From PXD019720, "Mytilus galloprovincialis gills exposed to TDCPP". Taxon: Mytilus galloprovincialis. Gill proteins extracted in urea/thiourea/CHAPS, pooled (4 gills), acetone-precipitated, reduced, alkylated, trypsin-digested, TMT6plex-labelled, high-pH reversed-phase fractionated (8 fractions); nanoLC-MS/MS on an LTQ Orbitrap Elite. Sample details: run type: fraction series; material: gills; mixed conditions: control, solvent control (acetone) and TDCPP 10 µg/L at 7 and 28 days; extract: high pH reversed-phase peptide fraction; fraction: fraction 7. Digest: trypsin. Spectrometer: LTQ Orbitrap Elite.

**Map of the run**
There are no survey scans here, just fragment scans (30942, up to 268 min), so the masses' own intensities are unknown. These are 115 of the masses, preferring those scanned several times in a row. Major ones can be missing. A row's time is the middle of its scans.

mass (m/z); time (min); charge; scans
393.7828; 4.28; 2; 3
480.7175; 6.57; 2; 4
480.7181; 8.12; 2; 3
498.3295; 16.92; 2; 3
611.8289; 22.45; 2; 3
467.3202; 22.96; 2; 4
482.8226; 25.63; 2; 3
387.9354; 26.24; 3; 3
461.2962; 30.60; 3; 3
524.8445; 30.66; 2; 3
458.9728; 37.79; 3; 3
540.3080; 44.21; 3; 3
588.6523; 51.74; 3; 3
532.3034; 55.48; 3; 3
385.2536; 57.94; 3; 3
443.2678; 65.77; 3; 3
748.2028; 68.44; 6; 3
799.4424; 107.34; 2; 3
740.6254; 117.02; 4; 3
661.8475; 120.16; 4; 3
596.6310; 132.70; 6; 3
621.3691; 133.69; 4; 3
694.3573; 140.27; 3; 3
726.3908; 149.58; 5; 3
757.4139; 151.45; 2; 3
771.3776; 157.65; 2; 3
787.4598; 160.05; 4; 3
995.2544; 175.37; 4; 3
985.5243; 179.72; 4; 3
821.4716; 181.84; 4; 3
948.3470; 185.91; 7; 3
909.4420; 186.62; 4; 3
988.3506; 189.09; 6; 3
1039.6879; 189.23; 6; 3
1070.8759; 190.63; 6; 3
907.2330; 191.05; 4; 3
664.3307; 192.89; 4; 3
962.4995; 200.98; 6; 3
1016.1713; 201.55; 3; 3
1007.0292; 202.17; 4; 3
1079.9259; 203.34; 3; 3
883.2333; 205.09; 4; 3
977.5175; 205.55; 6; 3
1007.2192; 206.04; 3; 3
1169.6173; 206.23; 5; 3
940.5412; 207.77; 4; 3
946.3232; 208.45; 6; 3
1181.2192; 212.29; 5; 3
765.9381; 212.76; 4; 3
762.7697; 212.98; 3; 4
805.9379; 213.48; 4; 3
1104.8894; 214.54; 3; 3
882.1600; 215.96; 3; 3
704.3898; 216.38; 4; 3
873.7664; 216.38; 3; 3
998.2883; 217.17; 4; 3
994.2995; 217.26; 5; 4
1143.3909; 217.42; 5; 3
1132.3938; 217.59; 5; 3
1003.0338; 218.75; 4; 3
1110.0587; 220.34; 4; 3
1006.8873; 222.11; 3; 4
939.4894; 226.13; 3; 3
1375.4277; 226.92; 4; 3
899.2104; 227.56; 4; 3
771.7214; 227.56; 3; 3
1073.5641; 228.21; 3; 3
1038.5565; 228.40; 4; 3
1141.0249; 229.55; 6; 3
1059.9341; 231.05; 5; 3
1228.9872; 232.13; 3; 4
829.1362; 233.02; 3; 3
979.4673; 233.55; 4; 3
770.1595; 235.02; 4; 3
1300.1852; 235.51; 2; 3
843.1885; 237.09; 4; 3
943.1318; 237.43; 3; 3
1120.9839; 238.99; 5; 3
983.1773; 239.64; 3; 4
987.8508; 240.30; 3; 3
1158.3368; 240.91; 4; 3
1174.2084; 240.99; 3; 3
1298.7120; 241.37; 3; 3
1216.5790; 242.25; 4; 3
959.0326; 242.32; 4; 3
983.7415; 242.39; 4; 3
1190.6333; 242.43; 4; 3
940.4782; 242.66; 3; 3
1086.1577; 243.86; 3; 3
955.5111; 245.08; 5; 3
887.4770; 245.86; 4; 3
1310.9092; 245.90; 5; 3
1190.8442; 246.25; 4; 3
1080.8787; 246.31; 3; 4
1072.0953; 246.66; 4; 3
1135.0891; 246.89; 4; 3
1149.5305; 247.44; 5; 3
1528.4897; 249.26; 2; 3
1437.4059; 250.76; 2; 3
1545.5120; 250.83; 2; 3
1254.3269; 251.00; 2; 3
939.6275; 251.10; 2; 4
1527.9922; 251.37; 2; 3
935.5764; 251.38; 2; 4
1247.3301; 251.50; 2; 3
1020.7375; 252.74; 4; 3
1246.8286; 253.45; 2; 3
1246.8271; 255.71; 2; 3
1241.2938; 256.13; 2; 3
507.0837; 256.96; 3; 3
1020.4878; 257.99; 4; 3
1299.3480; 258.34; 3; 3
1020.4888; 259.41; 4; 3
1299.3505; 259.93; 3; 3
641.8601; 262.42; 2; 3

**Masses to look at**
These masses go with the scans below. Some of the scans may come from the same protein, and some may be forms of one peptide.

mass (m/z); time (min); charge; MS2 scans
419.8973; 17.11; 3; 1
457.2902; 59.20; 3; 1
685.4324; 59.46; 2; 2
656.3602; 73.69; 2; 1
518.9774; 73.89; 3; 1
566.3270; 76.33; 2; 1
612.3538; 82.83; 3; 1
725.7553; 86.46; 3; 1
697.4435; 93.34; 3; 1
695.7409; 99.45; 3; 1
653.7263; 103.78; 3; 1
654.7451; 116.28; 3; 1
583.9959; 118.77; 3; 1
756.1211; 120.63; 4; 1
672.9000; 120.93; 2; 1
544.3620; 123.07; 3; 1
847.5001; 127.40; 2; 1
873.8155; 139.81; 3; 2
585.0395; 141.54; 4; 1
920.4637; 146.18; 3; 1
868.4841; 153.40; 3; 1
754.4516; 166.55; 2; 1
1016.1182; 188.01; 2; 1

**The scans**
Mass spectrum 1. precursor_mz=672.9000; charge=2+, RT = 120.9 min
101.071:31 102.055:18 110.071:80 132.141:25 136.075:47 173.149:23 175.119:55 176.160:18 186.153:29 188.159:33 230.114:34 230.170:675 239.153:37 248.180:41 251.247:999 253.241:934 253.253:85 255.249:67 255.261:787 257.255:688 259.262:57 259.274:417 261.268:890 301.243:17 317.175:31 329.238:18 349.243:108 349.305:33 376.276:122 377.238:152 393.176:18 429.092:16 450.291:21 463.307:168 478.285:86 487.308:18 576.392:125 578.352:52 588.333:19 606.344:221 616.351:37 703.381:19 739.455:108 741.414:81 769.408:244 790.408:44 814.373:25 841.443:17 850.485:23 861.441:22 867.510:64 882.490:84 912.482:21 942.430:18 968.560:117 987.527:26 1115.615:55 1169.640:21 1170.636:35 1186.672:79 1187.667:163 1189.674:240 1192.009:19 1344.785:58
Fragment ions: 376.28 y1+ +K(+229.16), 463.31 y2+ +S, 576.39 y3+ +I, 739.46 y4+ +Y, 867.51 y5+ +Q, 968.56 y6+ +T, 377.24 b1+ +(+229.16)-F, 478.29 b2+ +T, 606.34 b3+ +Q, 769.41 b4+ +Y, 882.49 b5+ +I, 850.49 y5-NH3+, 588.33 b3-H2O+, 349.24 a1+, 450.29 a2+, 578.35 a3+, 741.41 a4+, 1344.79 prec+, 101.07 immonium Q, 136.08 immonium Y, 230.17 whole tag
Possible peptides:
#1 (+229.16)-FTQYISK(+229.16) - near certain, 99%
Source protein: LTD domain-containing protein (MGAL_10B025541, A0A8B6BU95)

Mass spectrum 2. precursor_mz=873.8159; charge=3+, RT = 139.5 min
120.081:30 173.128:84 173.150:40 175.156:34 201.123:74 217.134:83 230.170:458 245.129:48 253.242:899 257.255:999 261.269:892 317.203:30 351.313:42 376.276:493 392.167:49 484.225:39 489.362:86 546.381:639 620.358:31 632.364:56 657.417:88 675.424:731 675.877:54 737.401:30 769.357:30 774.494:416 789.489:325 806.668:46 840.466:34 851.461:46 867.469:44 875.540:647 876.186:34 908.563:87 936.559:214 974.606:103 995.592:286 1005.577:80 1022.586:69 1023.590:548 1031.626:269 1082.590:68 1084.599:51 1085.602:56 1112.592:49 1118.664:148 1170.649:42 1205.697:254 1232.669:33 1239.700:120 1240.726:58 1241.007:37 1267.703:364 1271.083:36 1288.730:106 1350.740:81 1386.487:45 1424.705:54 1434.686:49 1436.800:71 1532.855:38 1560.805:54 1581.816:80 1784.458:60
Fragment ions: 376.28 y1+ +K(+229.16), 489.36 y2+ +I, 546.38 y3+ +G, 675.42 y4+ +E, 774.49 y5+ +V, 875.54 y6+ +T, 974.61 y7+ +V, 1031.63 y8+ +G, 1118.66 y9+ +S, 1205.70 y10+ +S, 317.20 b1+ +(+229.16)-S, 789.49 b3+ +K(+229.16)D, 936.56 b4+ +F, 1023.59 b5+ +S, 1267.70 b7+ +PF, 657.42 y4-H2O+, 1288.73 y11-CH4SO+, 1532.86 y13-CH4SO+, 1005.58 b5-H2O+, 1350.74 b8-CH4SO+, 908.56 a4+, 995.59 a5+, 173.13 internal VT-CO, 201.12 internal VT, 217.13 internal PF-CO, 245.13 internal PF, 392.17 internal PFM(+15.99), 620.36 internal K(+229.16)DF, 120.08 immonium F, 230.17 whole tag
Possible peptides:
#1 (+229.16)-SK(+229.16)DFSPFM(+15.99)SSGVTVEGIK(+229.16) - near certain, 99%
Source protein: Profilin (MGAL_10B041021, A0A8B6FT25)

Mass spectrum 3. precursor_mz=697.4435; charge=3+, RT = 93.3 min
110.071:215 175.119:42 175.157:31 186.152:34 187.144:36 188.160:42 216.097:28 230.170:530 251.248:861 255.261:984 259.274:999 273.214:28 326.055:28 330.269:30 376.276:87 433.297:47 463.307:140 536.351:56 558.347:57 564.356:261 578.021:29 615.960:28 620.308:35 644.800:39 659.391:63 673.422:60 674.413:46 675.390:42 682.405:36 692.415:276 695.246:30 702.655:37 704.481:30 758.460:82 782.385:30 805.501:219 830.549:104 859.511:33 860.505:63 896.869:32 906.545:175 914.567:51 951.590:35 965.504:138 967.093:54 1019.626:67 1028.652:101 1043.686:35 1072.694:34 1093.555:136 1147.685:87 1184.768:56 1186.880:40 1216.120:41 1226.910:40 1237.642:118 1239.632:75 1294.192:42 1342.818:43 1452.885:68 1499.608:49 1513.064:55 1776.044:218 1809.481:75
Fragment ions: 376.28 y1+ +K(+229.16), 463.31 y2+ +S, 564.36 y3+ +T, 692.42 y4+ +Q, 805.50 y5+ +L, 906.55 y6+ +T, 1019.63 y7+ +L, 1147.69 y9+ +GA, 830.55 b3+ +(+229.16)-KK(+229.16)D, 536.35 b6++ +LGA, 1184.77 b7+ +L, 675.39 y4-NH3+, 330.27 a1+, 230.17 whole tag
Possible peptides:
#1 (+229.16)-KK(+229.16)DLGALTLQTSK(+229.16) - likely, 75%
#2 K(+229.16)K(+229.16)DLGALTLQTSK(+229.16) - long shot, 25%
Positional isomers that this scan does not fully resolve.
Source protein: Profilin (MGAL_10B041021, A0A8B6FT25)

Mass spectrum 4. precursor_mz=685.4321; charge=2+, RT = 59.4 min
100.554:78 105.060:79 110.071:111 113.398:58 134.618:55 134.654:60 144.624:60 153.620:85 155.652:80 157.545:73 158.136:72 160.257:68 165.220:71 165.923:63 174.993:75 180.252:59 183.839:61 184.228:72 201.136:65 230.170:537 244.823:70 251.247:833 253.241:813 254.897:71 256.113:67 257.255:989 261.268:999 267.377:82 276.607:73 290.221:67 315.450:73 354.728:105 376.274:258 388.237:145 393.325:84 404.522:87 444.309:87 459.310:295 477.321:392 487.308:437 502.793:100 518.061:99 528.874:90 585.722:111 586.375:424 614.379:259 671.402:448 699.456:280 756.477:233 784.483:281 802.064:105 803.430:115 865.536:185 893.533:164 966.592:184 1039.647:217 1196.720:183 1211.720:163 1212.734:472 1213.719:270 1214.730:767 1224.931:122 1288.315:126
Fragment ions: 376.27 y1+ +K(+229.16), 477.32 y2+ +T, 614.38 y3+ +H, 671.40 y4+ +G, 784.48 y5+ +I, 1039.65 y8+ +GVV, 388.24 b2+ +(+229.16)-TG, 487.31 b3+ +V, 586.38 b4+ +V, 699.46 b5+ +I, 756.48 b6+ +G, 893.53 b7+ +H, 865.54 y6-H2O+, 459.31 a3+, 110.07 immonium H, 230.17 whole tag
Possible peptides:
#1 (+229.16)-TGVVIGHTK(+229.16) - near certain, 99%
Source protein: Profilin (MGAL_10B041021, A0A8B6FT25)

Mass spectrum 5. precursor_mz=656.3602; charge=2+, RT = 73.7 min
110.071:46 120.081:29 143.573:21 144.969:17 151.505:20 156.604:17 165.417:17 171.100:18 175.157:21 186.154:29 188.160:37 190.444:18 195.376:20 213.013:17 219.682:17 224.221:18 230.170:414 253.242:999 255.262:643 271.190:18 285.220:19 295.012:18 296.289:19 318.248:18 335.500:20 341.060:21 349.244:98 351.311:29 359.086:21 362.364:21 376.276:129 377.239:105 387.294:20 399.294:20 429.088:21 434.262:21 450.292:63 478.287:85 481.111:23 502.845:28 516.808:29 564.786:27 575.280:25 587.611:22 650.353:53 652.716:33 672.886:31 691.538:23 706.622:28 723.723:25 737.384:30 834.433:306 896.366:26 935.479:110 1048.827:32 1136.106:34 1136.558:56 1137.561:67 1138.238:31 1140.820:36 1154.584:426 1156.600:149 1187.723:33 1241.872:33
Fragment ions: 376.28 y1+ +K(+229.16), 650.35 y3+ +C(+57.02)N, 737.38 y4+ +S, 834.43 y5+ +P, 935.48 y6+ +T, 377.24 b1+ +(+229.16)-F, 478.29 b2+ +T, 349.24 a1+, 450.29 a2+, 120.08 immonium F, 230.17 whole tag
Possible peptides:
#1 (+229.16)-FTPSC(+57.02)NK(+229.16) - very likely, 95%
Source protein: Conodipine-M alpha chain (MGAL_10B035278, A0A8B6CSG1)

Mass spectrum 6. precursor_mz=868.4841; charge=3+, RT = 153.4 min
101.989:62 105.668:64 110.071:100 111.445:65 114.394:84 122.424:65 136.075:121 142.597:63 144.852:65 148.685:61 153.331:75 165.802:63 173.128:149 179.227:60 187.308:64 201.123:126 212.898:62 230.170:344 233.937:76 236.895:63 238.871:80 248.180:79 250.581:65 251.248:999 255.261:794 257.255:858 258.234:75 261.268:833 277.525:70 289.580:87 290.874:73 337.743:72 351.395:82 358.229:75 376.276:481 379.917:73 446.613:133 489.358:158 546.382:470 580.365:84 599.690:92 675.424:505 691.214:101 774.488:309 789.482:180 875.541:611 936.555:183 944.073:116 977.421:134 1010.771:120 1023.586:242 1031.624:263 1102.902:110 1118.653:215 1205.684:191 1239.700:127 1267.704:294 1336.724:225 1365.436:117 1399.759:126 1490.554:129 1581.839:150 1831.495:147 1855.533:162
Compared with scan 2, this peptide measures about 16.00 Da lighter. Recurring here: that scan's y2+, y3+, y4+, y5+, y6+, y8+, y9+ and y10+.
Fragment ions: 376.28 y1+ +K(+229.16), 489.36 y2+ +I, 546.38 y3+ +G, 675.42 y4+ +E, 774.49 y5+ +V, 875.54 y6+ +T, 1031.62 y8+ +GV, 1118.65 y9+ +S, 1205.68 y10+ +S, 1336.72 y11+ +M, 789.48 b3+ +(+229.16)-SK(+229.16)D, 936.56 b4+ +F, 1023.59 b5+ +S, 1267.70 b7+ +PF, 230.17 whole tag
Possible peptides:
#1 (+229.16)-SK(+229.16)DFSPFMSSGVTVEGIK(+229.16) - near certain, 99%
Source protein: Profilin (MGAL_10B041021, A0A8B6FT25)

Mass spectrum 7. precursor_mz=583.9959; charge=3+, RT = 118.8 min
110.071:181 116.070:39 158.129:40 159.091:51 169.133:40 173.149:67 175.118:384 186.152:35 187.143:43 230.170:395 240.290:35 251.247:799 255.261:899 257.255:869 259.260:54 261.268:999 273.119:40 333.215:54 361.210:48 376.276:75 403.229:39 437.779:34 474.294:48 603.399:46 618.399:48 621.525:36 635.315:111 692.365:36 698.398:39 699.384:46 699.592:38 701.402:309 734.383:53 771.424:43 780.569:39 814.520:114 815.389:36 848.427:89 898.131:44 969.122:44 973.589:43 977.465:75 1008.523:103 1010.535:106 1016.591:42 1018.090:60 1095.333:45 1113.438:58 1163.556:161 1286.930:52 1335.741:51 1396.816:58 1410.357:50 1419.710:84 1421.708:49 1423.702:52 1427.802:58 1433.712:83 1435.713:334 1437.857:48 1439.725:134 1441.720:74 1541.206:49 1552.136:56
Fragment ions: 175.12 y1+ +R, 403.23 y3+ +LD, 635.32 y5+ +MT, 734.38 y6+ +V, 848.43 y7+ +N, 977.47 y8+ +E, 1163.56 y9+ +W, 1016.59 b4+, 273.12 y2-NH3+, 159.09 immonium W, 230.17 whole tag
Possible peptides:
#1 (+229.16)-K(+229.16)WENVMTLDR - very likely, 90%
Source protein: alpha-L-fucosidase (MGAL_10B060485, A0A8B6HR56)

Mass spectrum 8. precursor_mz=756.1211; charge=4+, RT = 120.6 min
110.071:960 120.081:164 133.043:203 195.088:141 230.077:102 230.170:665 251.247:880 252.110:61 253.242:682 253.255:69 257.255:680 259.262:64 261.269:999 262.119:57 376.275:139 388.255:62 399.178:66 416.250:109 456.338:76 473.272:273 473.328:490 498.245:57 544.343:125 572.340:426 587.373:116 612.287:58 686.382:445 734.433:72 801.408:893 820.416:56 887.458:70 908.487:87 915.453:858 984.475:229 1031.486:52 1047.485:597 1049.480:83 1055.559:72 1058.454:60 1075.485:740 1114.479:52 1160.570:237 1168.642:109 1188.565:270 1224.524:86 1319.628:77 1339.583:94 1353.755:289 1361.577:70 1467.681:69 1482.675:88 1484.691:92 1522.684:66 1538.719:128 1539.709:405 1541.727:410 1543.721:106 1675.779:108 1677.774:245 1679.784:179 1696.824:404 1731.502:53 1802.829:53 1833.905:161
Fragment ions: 376.28 y1+ +K(+229.16), 473.33 y2+ +P, 587.37 y3+ +N, 734.43 y4+ +F, 820.42 y12++, 1833.91 y14+ +HG, 416.25 b1+ +(+229.16)-W, 473.27 b2+ +G, 572.34 b3+ +V, 686.38 b4+ +N, 801.41 b5+ +D, 915.45 b6+ +N, 1075.49 b7+ +C(+57.02), 1188.57 b8+ +I, 1319.63 y9-NH3+, 1058.45 b7-NH3+, 388.26 a1+, 544.34 a3+, 887.46 a6+, 1047.49 a7+, 1160.57 a8+, 195.09 internal HG, 230.08 internal ND, 252.11 internal HGG, 262.12 internal FN, 399.18 internal HGGF, 110.07 immonium H, 120.08 immonium F, 133.04 immonium C(cam), 230.17 whole tag
Possible peptides:
#1 (+229.16)-WGVNDNC(+57.02)IHGGFVNC(+57.02)GDRFNPK(+229.16) - near certain, 99%
Source protein: alpha-L-fucosidase (MGAL_10B060485, A0A8B6HR56)

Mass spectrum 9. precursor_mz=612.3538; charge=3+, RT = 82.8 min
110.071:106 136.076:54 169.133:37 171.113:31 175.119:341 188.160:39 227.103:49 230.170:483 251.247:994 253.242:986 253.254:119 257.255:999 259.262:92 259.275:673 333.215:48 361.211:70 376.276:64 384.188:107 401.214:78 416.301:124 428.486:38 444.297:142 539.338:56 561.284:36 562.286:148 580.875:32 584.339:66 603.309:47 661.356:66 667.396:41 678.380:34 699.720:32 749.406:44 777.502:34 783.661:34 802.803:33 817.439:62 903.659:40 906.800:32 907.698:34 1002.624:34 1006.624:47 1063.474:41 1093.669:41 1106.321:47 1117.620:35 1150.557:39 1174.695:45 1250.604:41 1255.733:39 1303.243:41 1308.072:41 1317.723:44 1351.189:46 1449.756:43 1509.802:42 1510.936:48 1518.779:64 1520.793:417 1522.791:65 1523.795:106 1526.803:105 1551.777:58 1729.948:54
Fragment ions: 175.12 y1+ +R, 401.21 y3+ +PE, 603.31 y5+ +TT, 817.44 y7+ +TI, 1174.70 y8+ +K(+229.16), 361.21 b1+ +(+229.16)-M, 562.29 b3+ +SN, 661.36 b4+ +V, 667.40 b8++, 384.19 y3-NH3+, 333.22 a1+, 230.17 whole tag
Possible peptides:
#1 (+229.16)-MSNVK(+229.16)TITTPER - very likely, 90%
Source protein: Na(+)/H(+) exchange regulatory cofactor NHE-RF1 (MGAL_10B090183, A0A8B6EU84)

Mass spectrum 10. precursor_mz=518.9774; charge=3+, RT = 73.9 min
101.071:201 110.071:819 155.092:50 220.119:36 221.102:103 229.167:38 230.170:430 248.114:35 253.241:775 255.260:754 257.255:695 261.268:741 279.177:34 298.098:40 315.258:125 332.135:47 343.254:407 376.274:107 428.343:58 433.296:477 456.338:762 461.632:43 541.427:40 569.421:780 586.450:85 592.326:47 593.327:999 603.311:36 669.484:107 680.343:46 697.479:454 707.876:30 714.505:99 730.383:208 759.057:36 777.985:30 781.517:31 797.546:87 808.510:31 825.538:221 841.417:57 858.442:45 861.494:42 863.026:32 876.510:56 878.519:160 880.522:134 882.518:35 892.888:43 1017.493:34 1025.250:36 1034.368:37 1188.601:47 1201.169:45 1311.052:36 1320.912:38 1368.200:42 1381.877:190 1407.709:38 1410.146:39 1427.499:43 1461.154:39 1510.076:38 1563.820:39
Fragment ions: 376.27 y1+ +K(+229.16), 433.30 y2+ +G, 593.33 y3+ +C(+57.02), 730.38 y4+ +H, 858.44 y5+ +Q, 343.25 b1+ +(+229.16)-I, 456.34 b2+ +I, 569.42 b3+ +L, 697.48 b4+ +Q, 825.54 b5+ +Q, 841.42 y5-NH3+, 808.51 b5-NH3+, 315.26 a1+, 428.34 a2+, 541.43 a3+, 669.48 a4+, 797.55 a5+, 298.10 internal HC(+57.02), 101.07 immonium Q, 110.07 immonium H, 230.17 whole tag
Possible peptides:
#1 (+229.16)-IILQQHC(+57.02)GK(+229.16) - near certain, 99%
Source protein: LTD domain-containing protein (MGAL_10B025541, A0A8B6BU95)

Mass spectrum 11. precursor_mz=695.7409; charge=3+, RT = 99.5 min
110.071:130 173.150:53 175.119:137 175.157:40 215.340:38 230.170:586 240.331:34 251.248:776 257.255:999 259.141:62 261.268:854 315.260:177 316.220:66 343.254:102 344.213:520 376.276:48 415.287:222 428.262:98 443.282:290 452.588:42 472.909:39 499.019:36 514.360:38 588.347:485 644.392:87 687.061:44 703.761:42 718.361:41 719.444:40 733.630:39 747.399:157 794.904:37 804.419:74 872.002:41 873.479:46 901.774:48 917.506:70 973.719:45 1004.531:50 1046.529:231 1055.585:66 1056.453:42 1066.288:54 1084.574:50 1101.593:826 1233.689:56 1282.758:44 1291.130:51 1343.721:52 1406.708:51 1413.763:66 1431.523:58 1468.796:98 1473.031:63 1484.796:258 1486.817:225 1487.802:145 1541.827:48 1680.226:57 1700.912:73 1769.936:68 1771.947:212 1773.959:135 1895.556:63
Fragment ions: 175.12 y1+ +R, 588.35 y5+, 804.42 y7+ +TD, 917.51 y8+ +L, 1004.53 y9+ +S, 1101.59 y10+ +P, 344.21 b1+ +(+229.16)-N, 443.28 b2+ +V, 259.14 y2-NH3+, 316.22 a1+, 415.29 a2+, 230.17 whole tag
Possible peptides:
#1 (+229.16)-NVPSK(+229.16)PSLTDAQITR - near certain, 99%
Source protein: PNPLA domain-containing protein (MGAL_10B089083, A0A8B6FL44)

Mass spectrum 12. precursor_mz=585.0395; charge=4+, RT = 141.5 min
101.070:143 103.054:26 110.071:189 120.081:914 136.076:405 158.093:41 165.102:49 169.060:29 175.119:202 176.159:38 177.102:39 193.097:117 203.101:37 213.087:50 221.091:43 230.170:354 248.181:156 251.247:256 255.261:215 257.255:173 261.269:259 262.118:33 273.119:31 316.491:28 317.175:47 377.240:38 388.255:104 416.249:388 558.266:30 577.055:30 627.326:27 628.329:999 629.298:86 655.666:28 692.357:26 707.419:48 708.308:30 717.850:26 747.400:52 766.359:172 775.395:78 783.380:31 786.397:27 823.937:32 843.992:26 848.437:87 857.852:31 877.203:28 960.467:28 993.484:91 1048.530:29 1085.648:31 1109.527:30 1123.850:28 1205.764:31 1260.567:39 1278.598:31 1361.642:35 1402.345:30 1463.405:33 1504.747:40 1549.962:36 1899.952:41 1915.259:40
Fragment ions: 175.12 y1+ +R, 783.38 y6+, 717.85 y12++, 416.25 b1+ +(+229.16)-W, 628.33 b3+ +PD, 775.40 b4+ +F, 960.47 b6+ +QG, 158.09 y1-NH3+, 273.12 y2-NH3+, 558.27 y4-NH3+, 629.30 y5-NH3+, 766.36 y6-NH3+, 993.48 y8-NH3+, 388.26 a1+, 747.40 a4+, 193.10 internal GY-CO, 213.09 internal PD, 221.09 internal GY, 262.12 internal FN, 101.07 immonium Q, 110.07 immonium H, 120.08 immonium F, 136.08 immonium Y, 230.17 whole tag
Possible peptides:
#1 (+229.16)-WPDFQGYGFNLHAERDR - very likely, 90%
Source protein: Na(+)/H(+) exchange regulatory cofactor NHE-RF1 (MGAL_10B090183, A0A8B6EU84)

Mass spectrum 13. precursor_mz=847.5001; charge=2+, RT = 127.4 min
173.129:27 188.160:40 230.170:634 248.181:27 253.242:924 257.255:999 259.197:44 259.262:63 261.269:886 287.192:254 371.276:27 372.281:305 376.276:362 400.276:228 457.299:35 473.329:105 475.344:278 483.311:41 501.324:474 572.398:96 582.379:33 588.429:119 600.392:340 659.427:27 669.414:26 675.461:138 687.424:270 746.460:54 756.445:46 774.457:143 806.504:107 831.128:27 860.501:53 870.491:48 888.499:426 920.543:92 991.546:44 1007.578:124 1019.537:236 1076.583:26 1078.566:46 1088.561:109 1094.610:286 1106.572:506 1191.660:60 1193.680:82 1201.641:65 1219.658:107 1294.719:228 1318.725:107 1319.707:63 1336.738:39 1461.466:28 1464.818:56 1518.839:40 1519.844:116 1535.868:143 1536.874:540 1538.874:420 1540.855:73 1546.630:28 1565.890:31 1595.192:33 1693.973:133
Fragment ions: 376.28 y1+ +K(+229.16), 475.34 y2+ +V, 588.43 y3+ +I, 675.46 y4+ +S, 806.50 y5+ +M, 920.54 y6+ +N, 1007.58 y7+ +S, 1094.61 y8+ +S, 1193.68 y9+ +V, 1294.72 y10+ +T, 287.19 b1+ +(+229.16)-G, 400.28 b2+ +I, 501.32 b3+ +T, 600.39 b4+ +V, 687.42 b5+ +S, 774.46 b6+ +S, 888.50 b7+ +N, 1019.54 b8+ +M, 1106.57 b9+ +S, 1219.66 b10+ +I, 1318.73 b11+ +V, 483.31 b3-H2O+, 582.38 b4-H2O+, 669.41 b5-H2O+, 756.45 b6-H2O+, 870.49 b7-H2O+, 1088.56 b9-H2O+, 1201.64 b10-H2O+, 259.20 a1+, 372.28 a2+, 473.33 a3+, 572.40 a4+, 659.43 a5+, 746.46 a6+, 860.50 a7+, 991.55 a8+, 1191.66 a10+, 230.17 whole tag
Possible peptides:
#1 (+229.16)-GITVSSNMSIVK(+229.16) - near certain, 99%
Source protein: Na(+)/H(+) exchange regulatory cofactor NHE-RF1 (MGAL_10B090183, A0A8B6EU84)

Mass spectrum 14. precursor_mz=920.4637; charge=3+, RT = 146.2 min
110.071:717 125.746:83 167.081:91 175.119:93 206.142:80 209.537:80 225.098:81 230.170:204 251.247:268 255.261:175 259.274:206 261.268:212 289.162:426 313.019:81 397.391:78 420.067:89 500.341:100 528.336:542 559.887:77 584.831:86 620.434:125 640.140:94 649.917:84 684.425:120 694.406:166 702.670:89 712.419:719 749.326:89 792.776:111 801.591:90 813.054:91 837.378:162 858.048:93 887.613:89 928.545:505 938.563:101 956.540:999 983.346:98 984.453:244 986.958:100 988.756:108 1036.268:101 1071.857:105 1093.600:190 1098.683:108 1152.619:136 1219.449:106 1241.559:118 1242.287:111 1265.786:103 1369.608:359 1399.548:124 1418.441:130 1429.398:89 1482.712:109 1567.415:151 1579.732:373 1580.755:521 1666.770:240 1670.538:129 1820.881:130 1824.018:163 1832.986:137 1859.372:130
Fragment ions: 175.12 y1+ +R, 289.16 y2+ +N, 837.38 y7+, 984.45 y8+ +F, 1241.56 y10+ +QE, 1369.61 y11+ +Q, 1482.71 y12+ +L, 1579.73 y13+ +P, 1666.77 y14+ +S, 528.34 b3+ +(+229.16)-IGQ, 712.42 b5+ +PS, 956.54 b7+ +PF, 1093.60 b8+ +H, 749.33 y6-NH3+, 694.41 b5-H2O+, 500.34 a3+, 684.43 a5+, 928.55 a7+, 225.10 internal HS, 110.07 immonium H, 230.17 whole tag
Possible peptides:
#1 (+229.16)-IGQPSPFHSPLQQEFAQAYDNR - near certain, 99%
Source protein: LTD domain-containing protein (MGAL_10B025541, A0A8B6BU95)

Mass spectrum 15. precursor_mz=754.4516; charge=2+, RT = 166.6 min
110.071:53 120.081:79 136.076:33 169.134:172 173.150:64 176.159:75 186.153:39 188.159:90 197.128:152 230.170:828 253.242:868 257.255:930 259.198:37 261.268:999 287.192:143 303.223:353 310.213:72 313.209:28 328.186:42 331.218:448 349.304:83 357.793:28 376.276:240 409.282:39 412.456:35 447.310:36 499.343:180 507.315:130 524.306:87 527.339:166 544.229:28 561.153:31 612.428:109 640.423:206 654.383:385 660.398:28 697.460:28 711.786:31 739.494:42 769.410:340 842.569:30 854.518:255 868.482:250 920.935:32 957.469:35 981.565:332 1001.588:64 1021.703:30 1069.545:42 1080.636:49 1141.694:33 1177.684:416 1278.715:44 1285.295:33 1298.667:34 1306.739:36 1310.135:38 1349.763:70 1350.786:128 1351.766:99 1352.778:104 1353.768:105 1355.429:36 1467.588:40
Fragment ions: 376.28 y1+ +K(+229.16), 507.32 y2+ +M, 654.38 y3+ +F, 769.41 y4+ +D, 868.48 y5+ +V, 981.57 y6+ +L, 1080.64 y7+ +V, 1177.68 y8+ +P, 331.22 b1+ +(+229.16)-T, 527.34 b3+ +PV, 640.42 b4+ +L, 739.49 b5+ +V, 854.52 b6+ +D, 1001.59 b7+ +F, 303.22 a1+, 499.34 a3+, 612.43 a4+, 310.21 internal PVL, 328.19 internal LVD, 409.28 internal PVLV, 524.31 internal PVLVD, 120.08 immonium F, 230.17 whole tag
Possible peptides:
#1 (+229.16)-TPVLVDFMK(+229.16) - near certain, 99%
Source protein: alpha-L-fucosidase (MGAL_10B060485, A0A8B6HR56)

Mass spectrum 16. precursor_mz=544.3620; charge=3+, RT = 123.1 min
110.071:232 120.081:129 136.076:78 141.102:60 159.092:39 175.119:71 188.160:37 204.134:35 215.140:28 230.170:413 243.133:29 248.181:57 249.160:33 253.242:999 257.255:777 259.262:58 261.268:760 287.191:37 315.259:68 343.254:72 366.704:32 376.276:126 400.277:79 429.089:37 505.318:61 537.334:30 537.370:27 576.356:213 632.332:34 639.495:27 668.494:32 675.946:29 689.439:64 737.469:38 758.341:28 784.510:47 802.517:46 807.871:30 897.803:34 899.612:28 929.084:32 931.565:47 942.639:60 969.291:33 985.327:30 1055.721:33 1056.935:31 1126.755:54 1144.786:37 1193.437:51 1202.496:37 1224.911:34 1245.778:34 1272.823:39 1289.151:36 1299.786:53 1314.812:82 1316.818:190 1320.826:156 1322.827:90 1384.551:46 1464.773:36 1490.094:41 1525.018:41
Fragment ions: 376.28 y1+ +K(+229.16), 505.32 y2+ +E, 576.36 y3+ +A, 689.44 y4+ +I, 802.52 y5+ +L, 931.57 y6+ +E, 343.25 b1+ +(+229.16)-L, 942.64 b4+ +K(+229.16)EL, 1055.72 b5+ +I, 1126.76 b6+ +A, 784.51 y5-H2O+, 315.26 a1+, 230.17 whole tag
Possible peptides:
#1 (+229.16)-LK(+229.16)ELIAEK(+229.16) - very likely, 90%
Source protein: Thioredoxin (MGAL_10B075704, A0A8B6HLR6)

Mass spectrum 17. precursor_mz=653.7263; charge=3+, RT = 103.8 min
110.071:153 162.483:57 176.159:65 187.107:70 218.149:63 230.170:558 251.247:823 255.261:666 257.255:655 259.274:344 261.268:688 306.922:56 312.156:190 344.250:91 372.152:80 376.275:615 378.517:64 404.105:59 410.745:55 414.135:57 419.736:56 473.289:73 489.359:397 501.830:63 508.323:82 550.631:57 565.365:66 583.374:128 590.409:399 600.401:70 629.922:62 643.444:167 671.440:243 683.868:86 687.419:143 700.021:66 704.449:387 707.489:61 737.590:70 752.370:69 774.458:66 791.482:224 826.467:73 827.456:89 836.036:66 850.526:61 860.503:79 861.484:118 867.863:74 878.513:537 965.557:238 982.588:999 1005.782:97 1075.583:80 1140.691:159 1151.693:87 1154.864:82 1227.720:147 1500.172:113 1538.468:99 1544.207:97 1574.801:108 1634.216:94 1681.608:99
Fragment ions: 376.28 y1+ +K(+229.16), 489.36 y2+ +L, 590.41 y3+ +T, 704.45 y4+ +N, 791.48 y5+ +S, 878.51 y6+ +S, 600.40 b3+ +(+229.16)-RLT, 671.44 b4+ +A, 982.59 b7+ +PVD, 687.42 y4-NH3+, 774.46 y5-NH3+, 860.50 y6-H2O+, 861.48 y6-NH3+, 1075.58 y8-NH3+, 583.37 b3-NH3+, 850.53 b6-NH3+, 965.56 b7-NH3+, 643.44 a4+, 312.16 internal PVD, 230.17 whole tag
Possible peptides:
#1 (+229.16)-RLTAPVDVSSNTLK(+229.16) - near certain, 99%
Source protein: LTD domain-containing protein (MGAL_10B025541, A0A8B6BU95)

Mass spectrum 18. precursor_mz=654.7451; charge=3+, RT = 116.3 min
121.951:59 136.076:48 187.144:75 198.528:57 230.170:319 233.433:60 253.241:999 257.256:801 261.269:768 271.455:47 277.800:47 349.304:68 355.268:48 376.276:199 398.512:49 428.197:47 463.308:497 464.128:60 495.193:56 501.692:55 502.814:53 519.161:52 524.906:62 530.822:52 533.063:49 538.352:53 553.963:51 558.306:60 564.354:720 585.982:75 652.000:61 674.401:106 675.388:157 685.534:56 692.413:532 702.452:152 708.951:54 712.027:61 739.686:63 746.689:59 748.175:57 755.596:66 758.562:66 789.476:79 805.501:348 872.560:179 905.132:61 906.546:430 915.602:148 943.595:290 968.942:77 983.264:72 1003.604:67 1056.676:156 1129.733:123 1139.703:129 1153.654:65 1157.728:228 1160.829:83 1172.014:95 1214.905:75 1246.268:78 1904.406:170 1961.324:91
Fragment ions: 376.28 y1+ +K(+229.16), 463.31 y2+ +S, 564.35 y3+ +T, 692.41 y4+ +Q, 805.50 y5+ +L, 906.55 y6+ +T, 702.45 b2+ +(+229.16)-K(+229.16)D, 872.56 b4+ +LG, 943.60 b5+ +A, 1056.68 b6+ +L, 1157.73 b7+ +T, 674.40 y4-H2O+, 675.39 y4-NH3+, 915.60 a5+, 1129.73 a7+, 230.17 whole tag
Possible peptides:
#1 (+229.16)-K(+229.16)DLGALTLQTSK(+229.16) - near certain, 99%
Source protein: Profilin (MGAL_10B041021, A0A8B6FT25)

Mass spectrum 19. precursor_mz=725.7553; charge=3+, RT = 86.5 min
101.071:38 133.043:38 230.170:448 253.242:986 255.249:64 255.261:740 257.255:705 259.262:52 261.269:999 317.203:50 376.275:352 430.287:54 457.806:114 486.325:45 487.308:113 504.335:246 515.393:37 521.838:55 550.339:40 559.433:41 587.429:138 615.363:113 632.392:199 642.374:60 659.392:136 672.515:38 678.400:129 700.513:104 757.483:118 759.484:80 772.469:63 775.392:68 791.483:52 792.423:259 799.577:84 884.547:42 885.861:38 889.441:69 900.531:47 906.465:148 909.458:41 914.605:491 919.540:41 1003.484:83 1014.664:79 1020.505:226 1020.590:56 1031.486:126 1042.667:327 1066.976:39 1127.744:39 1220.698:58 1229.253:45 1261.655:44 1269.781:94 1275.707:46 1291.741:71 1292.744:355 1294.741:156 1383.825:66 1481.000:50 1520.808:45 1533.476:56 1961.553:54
Fragment ions: 376.28 y1+ +K(+229.16), 504.34 y2+ +Q, 632.39 y3+ +Q, 792.42 y4+ +C(+57.02), 906.47 y5+ +N, 1020.51 y6+ +N, 1261.66 y8+ +QI, 587.43 b1+ +(+229.16)-K(+229.16), 700.51 b2+ +L, 799.58 b3+ +V, 914.61 b4+ +D, 457.81 b4++, 1042.67 b5+ +Q, 521.84 b5++, 1269.78 b7+ +IN, 1383.83 b8+ +N, 486.33 y2-H2O+, 487.31 y2-NH3+, 615.36 y3-NH3+, 775.39 y4-NH3+, 889.44 y5-NH3+, 1003.48 y6-NH3+, 559.43 a1+, 672.52 a2+, 1014.66 a5+, 101.07 immonium Q, 133.04 immonium C(cam), 230.17 whole tag
Possible peptides:
#1 (+229.16)-K(+229.16)LVDQINNC(+57.02)QQK(+229.16) - near certain, 99%
Source protein: LTD domain-containing protein (MGAL_10B025541, A0A8B6BU95)
Probable second peptide in the scan: (+229.16)-SITQIQSSK(+229.16) [z=2] - 430.29 b2+, 550.34 y3+, 659.39 b4+, 678.40 y4+, 791.48 y5+, 900.53 b6+, 919.54 y6+, 1020.59 y7+

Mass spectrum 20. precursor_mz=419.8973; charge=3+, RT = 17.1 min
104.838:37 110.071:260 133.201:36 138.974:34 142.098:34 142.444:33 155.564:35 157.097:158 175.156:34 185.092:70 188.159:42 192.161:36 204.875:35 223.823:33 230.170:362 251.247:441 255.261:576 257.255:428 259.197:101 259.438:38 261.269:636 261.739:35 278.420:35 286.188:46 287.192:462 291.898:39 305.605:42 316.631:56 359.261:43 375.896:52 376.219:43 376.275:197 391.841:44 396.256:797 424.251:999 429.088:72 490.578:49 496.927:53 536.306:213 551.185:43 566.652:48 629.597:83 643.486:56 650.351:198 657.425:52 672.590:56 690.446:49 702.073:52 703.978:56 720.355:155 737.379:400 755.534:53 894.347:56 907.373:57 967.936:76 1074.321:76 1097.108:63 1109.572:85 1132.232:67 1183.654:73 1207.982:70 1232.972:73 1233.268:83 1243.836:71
Fragment ions: 376.28 y1+ +K(+229.16), 536.31 y2+ +C(+57.02), 650.35 y3+ +N, 737.38 y4+ +S, 287.19 b1+ +(+229.16)-G, 424.25 b2+ +H, 720.36 y4-NH3+, 259.20 a1+, 396.26 a2+, 157.10 internal PS-CO, 185.09 internal PS, 110.07 immonium H, 230.17 whole tag
Possible peptides:
#1 (+229.16)-GHPSNC(+57.02)K(+229.16) - near certain, 99%
Source protein: Uncharacterized protein (MGAL_10B049234, A0A8B6C9A6)

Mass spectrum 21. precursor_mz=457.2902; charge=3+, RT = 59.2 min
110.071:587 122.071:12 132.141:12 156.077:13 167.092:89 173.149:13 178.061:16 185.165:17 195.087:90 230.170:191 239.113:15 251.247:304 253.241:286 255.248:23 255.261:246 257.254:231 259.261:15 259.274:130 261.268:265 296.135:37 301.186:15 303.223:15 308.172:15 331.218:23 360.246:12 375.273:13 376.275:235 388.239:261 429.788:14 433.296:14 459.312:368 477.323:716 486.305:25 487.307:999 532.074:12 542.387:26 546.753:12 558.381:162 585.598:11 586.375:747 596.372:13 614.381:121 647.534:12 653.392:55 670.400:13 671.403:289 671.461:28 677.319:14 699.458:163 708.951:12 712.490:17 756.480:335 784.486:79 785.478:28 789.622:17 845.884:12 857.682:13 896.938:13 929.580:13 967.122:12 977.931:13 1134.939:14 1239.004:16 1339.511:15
Same neutral mass as scan 4, at another charge and at about the same time. Shared peaks include scan 4's b4+, b5+, b6+, y1+, y2+, y3+, y4+ and y5+.
Fragment ions: 376.28 y1+ +K(+229.16), 477.32 y2+ +T, 614.38 y3+ +H, 671.40 y4+ +G, 784.49 y5+ +I, 331.22 b1+ +(+229.16)-T, 388.24 b2+ +G, 487.31 b3+ +V, 586.38 b4+ +V, 699.46 b5+ +I, 756.48 b6+ +G, 596.37 y3-H2O+, 653.39 y4-H2O+, 303.22 a1+, 360.25 a2+, 459.31 a3+, 558.38 a4+, 671.46 a5+, 167.09 internal GH-CO, 195.09 internal GH, 239.11 internal HT, 296.14 internal GHT, 308.17 internal IGH, 110.07 immonium H, 230.17 whole tag
Possible peptides:
#1 (+229.16)-TGVVIGHTK(+229.16) - near certain, 99%
Source protein: Profilin (MGAL_10B041021, A0A8B6FT25)

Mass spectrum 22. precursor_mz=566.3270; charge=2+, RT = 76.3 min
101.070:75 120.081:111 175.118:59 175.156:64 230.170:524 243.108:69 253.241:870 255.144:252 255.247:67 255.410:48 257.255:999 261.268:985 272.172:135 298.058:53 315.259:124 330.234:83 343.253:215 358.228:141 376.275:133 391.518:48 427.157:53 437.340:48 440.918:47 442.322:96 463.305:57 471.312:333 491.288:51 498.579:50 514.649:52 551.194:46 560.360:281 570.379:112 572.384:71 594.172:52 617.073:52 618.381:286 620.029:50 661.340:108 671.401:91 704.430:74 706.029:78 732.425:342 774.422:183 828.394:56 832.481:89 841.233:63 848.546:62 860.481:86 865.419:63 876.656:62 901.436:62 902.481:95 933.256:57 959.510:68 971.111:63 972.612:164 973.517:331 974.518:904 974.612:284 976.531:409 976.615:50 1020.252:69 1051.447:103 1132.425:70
Fragment ions: 175.12 y1+ +R, 272.17 y2+ +P, 661.34 y5+ +FNQ, 774.42 y6+ +L, 358.23 b1+ +(+229.16)-Q, 471.31 b2+ +L, 618.38 b3+ +F, 732.43 b4+ +N, 860.48 b5+ +Q, 255.14 y2-NH3+, 330.23 a1+, 704.43 a4+, 832.48 a5+, 101.07 immonium Q, 120.08 immonium F, 230.17 whole tag
Possible peptides:
#1 (+229.16)-QLFNQPR - near certain, 99%
Source protein: Na(+)/H(+) exchange regulatory cofactor NHE-RF1 (MGAL_10B090183, A0A8B6EU84)

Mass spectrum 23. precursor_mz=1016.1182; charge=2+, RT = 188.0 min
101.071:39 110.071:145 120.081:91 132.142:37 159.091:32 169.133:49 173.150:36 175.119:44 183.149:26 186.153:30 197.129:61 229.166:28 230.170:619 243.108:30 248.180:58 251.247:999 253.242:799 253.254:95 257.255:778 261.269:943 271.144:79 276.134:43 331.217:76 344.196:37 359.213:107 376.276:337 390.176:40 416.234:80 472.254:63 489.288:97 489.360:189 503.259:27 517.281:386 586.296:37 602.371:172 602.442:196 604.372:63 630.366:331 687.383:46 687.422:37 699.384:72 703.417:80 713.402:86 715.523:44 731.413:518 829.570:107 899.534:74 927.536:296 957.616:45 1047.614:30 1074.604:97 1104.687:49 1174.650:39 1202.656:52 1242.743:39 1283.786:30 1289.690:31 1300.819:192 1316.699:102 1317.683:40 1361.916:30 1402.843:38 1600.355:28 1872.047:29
Fragment ions: 376.28 y1+ +K(+229.16), 489.36 y2+ +L, 602.44 y3+ +L, 715.52 y4+ +I, 829.57 y5+ +N, 1104.69 y7+ +FQ, 1300.82 y9+ +PV, 359.21 b1+ +(+229.16)-E, 416.23 b2+ +G, 517.28 b3+ +T, 630.37 b4+ +I, 731.41 b5+ +T, 927.54 b7+ +PV, 1074.60 b8+ +F, 1202.66 b9+ +Q, 1316.70 b10+ +N, 1283.79 y9-NH3+, 713.40 b5-H2O+, 331.22 a1+, 489.29 a3+, 602.37 a4+, 703.42 a5+, 899.53 a7+, 344.20 internal PVF, 390.18 internal FQN, 472.25 internal PVFQ, 503.26 internal FQNI, 586.30 internal PVFQN, 699.38 internal PVFQNI, 101.07 immonium Q, 120.08 immonium F, 230.17 whole tag
Possible peptides:
#1 (+229.16)-EGTITPVFQNILLK(+229.16) - near certain, 99%
Source protein: alpha-L-fucosidase (MGAL_10B060485, A0A8B6HR56)

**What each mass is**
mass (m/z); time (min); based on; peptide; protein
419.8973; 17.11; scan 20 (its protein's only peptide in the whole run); (+229.16)-GHPSNC(+57.02)K(+229.16); Uncharacterized protein (A0A8B6C9A6) (rests on one peptide)
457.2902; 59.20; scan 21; (+229.16)-TGVVIGHTK(+229.16); Profilin (A0A8B6FT25)
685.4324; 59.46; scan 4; (+229.16)-TGVVIGHTK(+229.16); Profilin (A0A8B6FT25)
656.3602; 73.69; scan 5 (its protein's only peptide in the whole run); (+229.16)-FTPSC(+57.02)NK(+229.16); Conodipine-M alpha chain (A0A8B6CSG1) (rests on one peptide)
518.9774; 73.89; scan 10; (+229.16)-IILQQHC(+57.02)GK(+229.16); LTD domain-containing protein (A0A8B6BU95)
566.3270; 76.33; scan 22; (+229.16)-QLFNQPR; Na(+)/H(+) exchange regulatory cofactor NHE-RF1 (A0A8B6EU84)
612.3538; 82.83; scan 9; (+229.16)-MSNVK(+229.16)TITTPER; Na(+)/H(+) exchange regulatory cofactor NHE-RF1 (A0A8B6EU84)
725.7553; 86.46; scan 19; (+229.16)-K(+229.16)LVDQINNC(+57.02)QQK(+229.16); LTD domain-containing protein (A0A8B6BU95)
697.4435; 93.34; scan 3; (+229.16)-KK(+229.16)DLGALTLQTSK(+229.16) (site uncertain); Profilin (A0A8B6FT25)
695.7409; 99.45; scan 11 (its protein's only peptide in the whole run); (+229.16)-NVPSK(+229.16)PSLTDAQITR; PNPLA domain-containing protein (A0A8B6FL44) (rests on one peptide)
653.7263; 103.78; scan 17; (+229.16)-RLTAPVDVSSNTLK(+229.16); LTD domain-containing protein (A0A8B6BU95)
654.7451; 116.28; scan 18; (+229.16)-K(+229.16)DLGALTLQTSK(+229.16); Profilin (A0A8B6FT25)
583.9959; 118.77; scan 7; (+229.16)-K(+229.16)WENVMTLDR; alpha-L-fucosidase (A0A8B6HR56)
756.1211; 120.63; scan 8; (+229.16)-WGVNDNC(+57.02)IHGGFVNC(+57.02)GDRFNPK(+229.16); alpha-L-fucosidase (A0A8B6HR56)
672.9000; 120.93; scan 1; (+229.16)-FTQYISK(+229.16); LTD domain-containing protein (A0A8B6BU95)
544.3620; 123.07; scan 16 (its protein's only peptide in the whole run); (+229.16)-LK(+229.16)ELIAEK(+229.16); Thioredoxin (A0A8B6HLR6) (rests on one peptide)
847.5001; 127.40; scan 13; (+229.16)-GITVSSNMSIVK(+229.16); Na(+)/H(+) exchange regulatory cofactor NHE-RF1 (A0A8B6EU84)
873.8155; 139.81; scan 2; (+229.16)-SK(+229.16)DFSPFM(+15.99)SSGVTVEGIK(+229.16); Profilin (A0A8B6FT25)
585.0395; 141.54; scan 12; (+229.16)-WPDFQGYGFNLHAERDR; Na(+)/H(+) exchange regulatory cofactor NHE-RF1 (A0A8B6EU84)
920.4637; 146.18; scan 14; (+229.16)-IGQPSPFHSPLQQEFAQAYDNR; LTD domain-containing protein (A0A8B6BU95)
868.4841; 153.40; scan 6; (+229.16)-SK(+229.16)DFSPFMSSGVTVEGIK(+229.16); Profilin (A0A8B6FT25)
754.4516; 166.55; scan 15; (+229.16)-TPVLVDFMK(+229.16); alpha-L-fucosidase (A0A8B6HR56)
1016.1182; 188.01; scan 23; (+229.16)-EGTITPVFQNILLK(+229.16); alpha-L-fucosidase (A0A8B6HR56)

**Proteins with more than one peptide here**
- Scans 1, 10, 14, 17 and 19: 5 peptides of LTD domain-containing protein (MGAL_10B025541, A0A8B6BU95). These scans cover residues 34-40, 93-101, 122-133, 383-396 and 851-872 of its 881 residues.
- Scans 2, 3, 4, 6, 18 and 21: 4 peptides of Profilin (MGAL_10B041021, A0A8B6FT25). These scans cover residues 61-78 and 94-115 of its 139 residues.
- Scans 7, 8, 15 and 23: 4 peptides of alpha-L-fucosidase (MGAL_10B060485, A0A8B6HR56). These scans cover residues 329-337, 509-530, 536-545 and 588-601 of its 631 residues.
- Scans 9, 12, 13 and 22: 4 peptides of Na(+)/H(+) exchange regulatory cofactor NHE-RF1 (MGAL_10B090183, A0A8B6EU84). These scans cover residues 203-219, 288-306 and 434-445 of its 531 residues.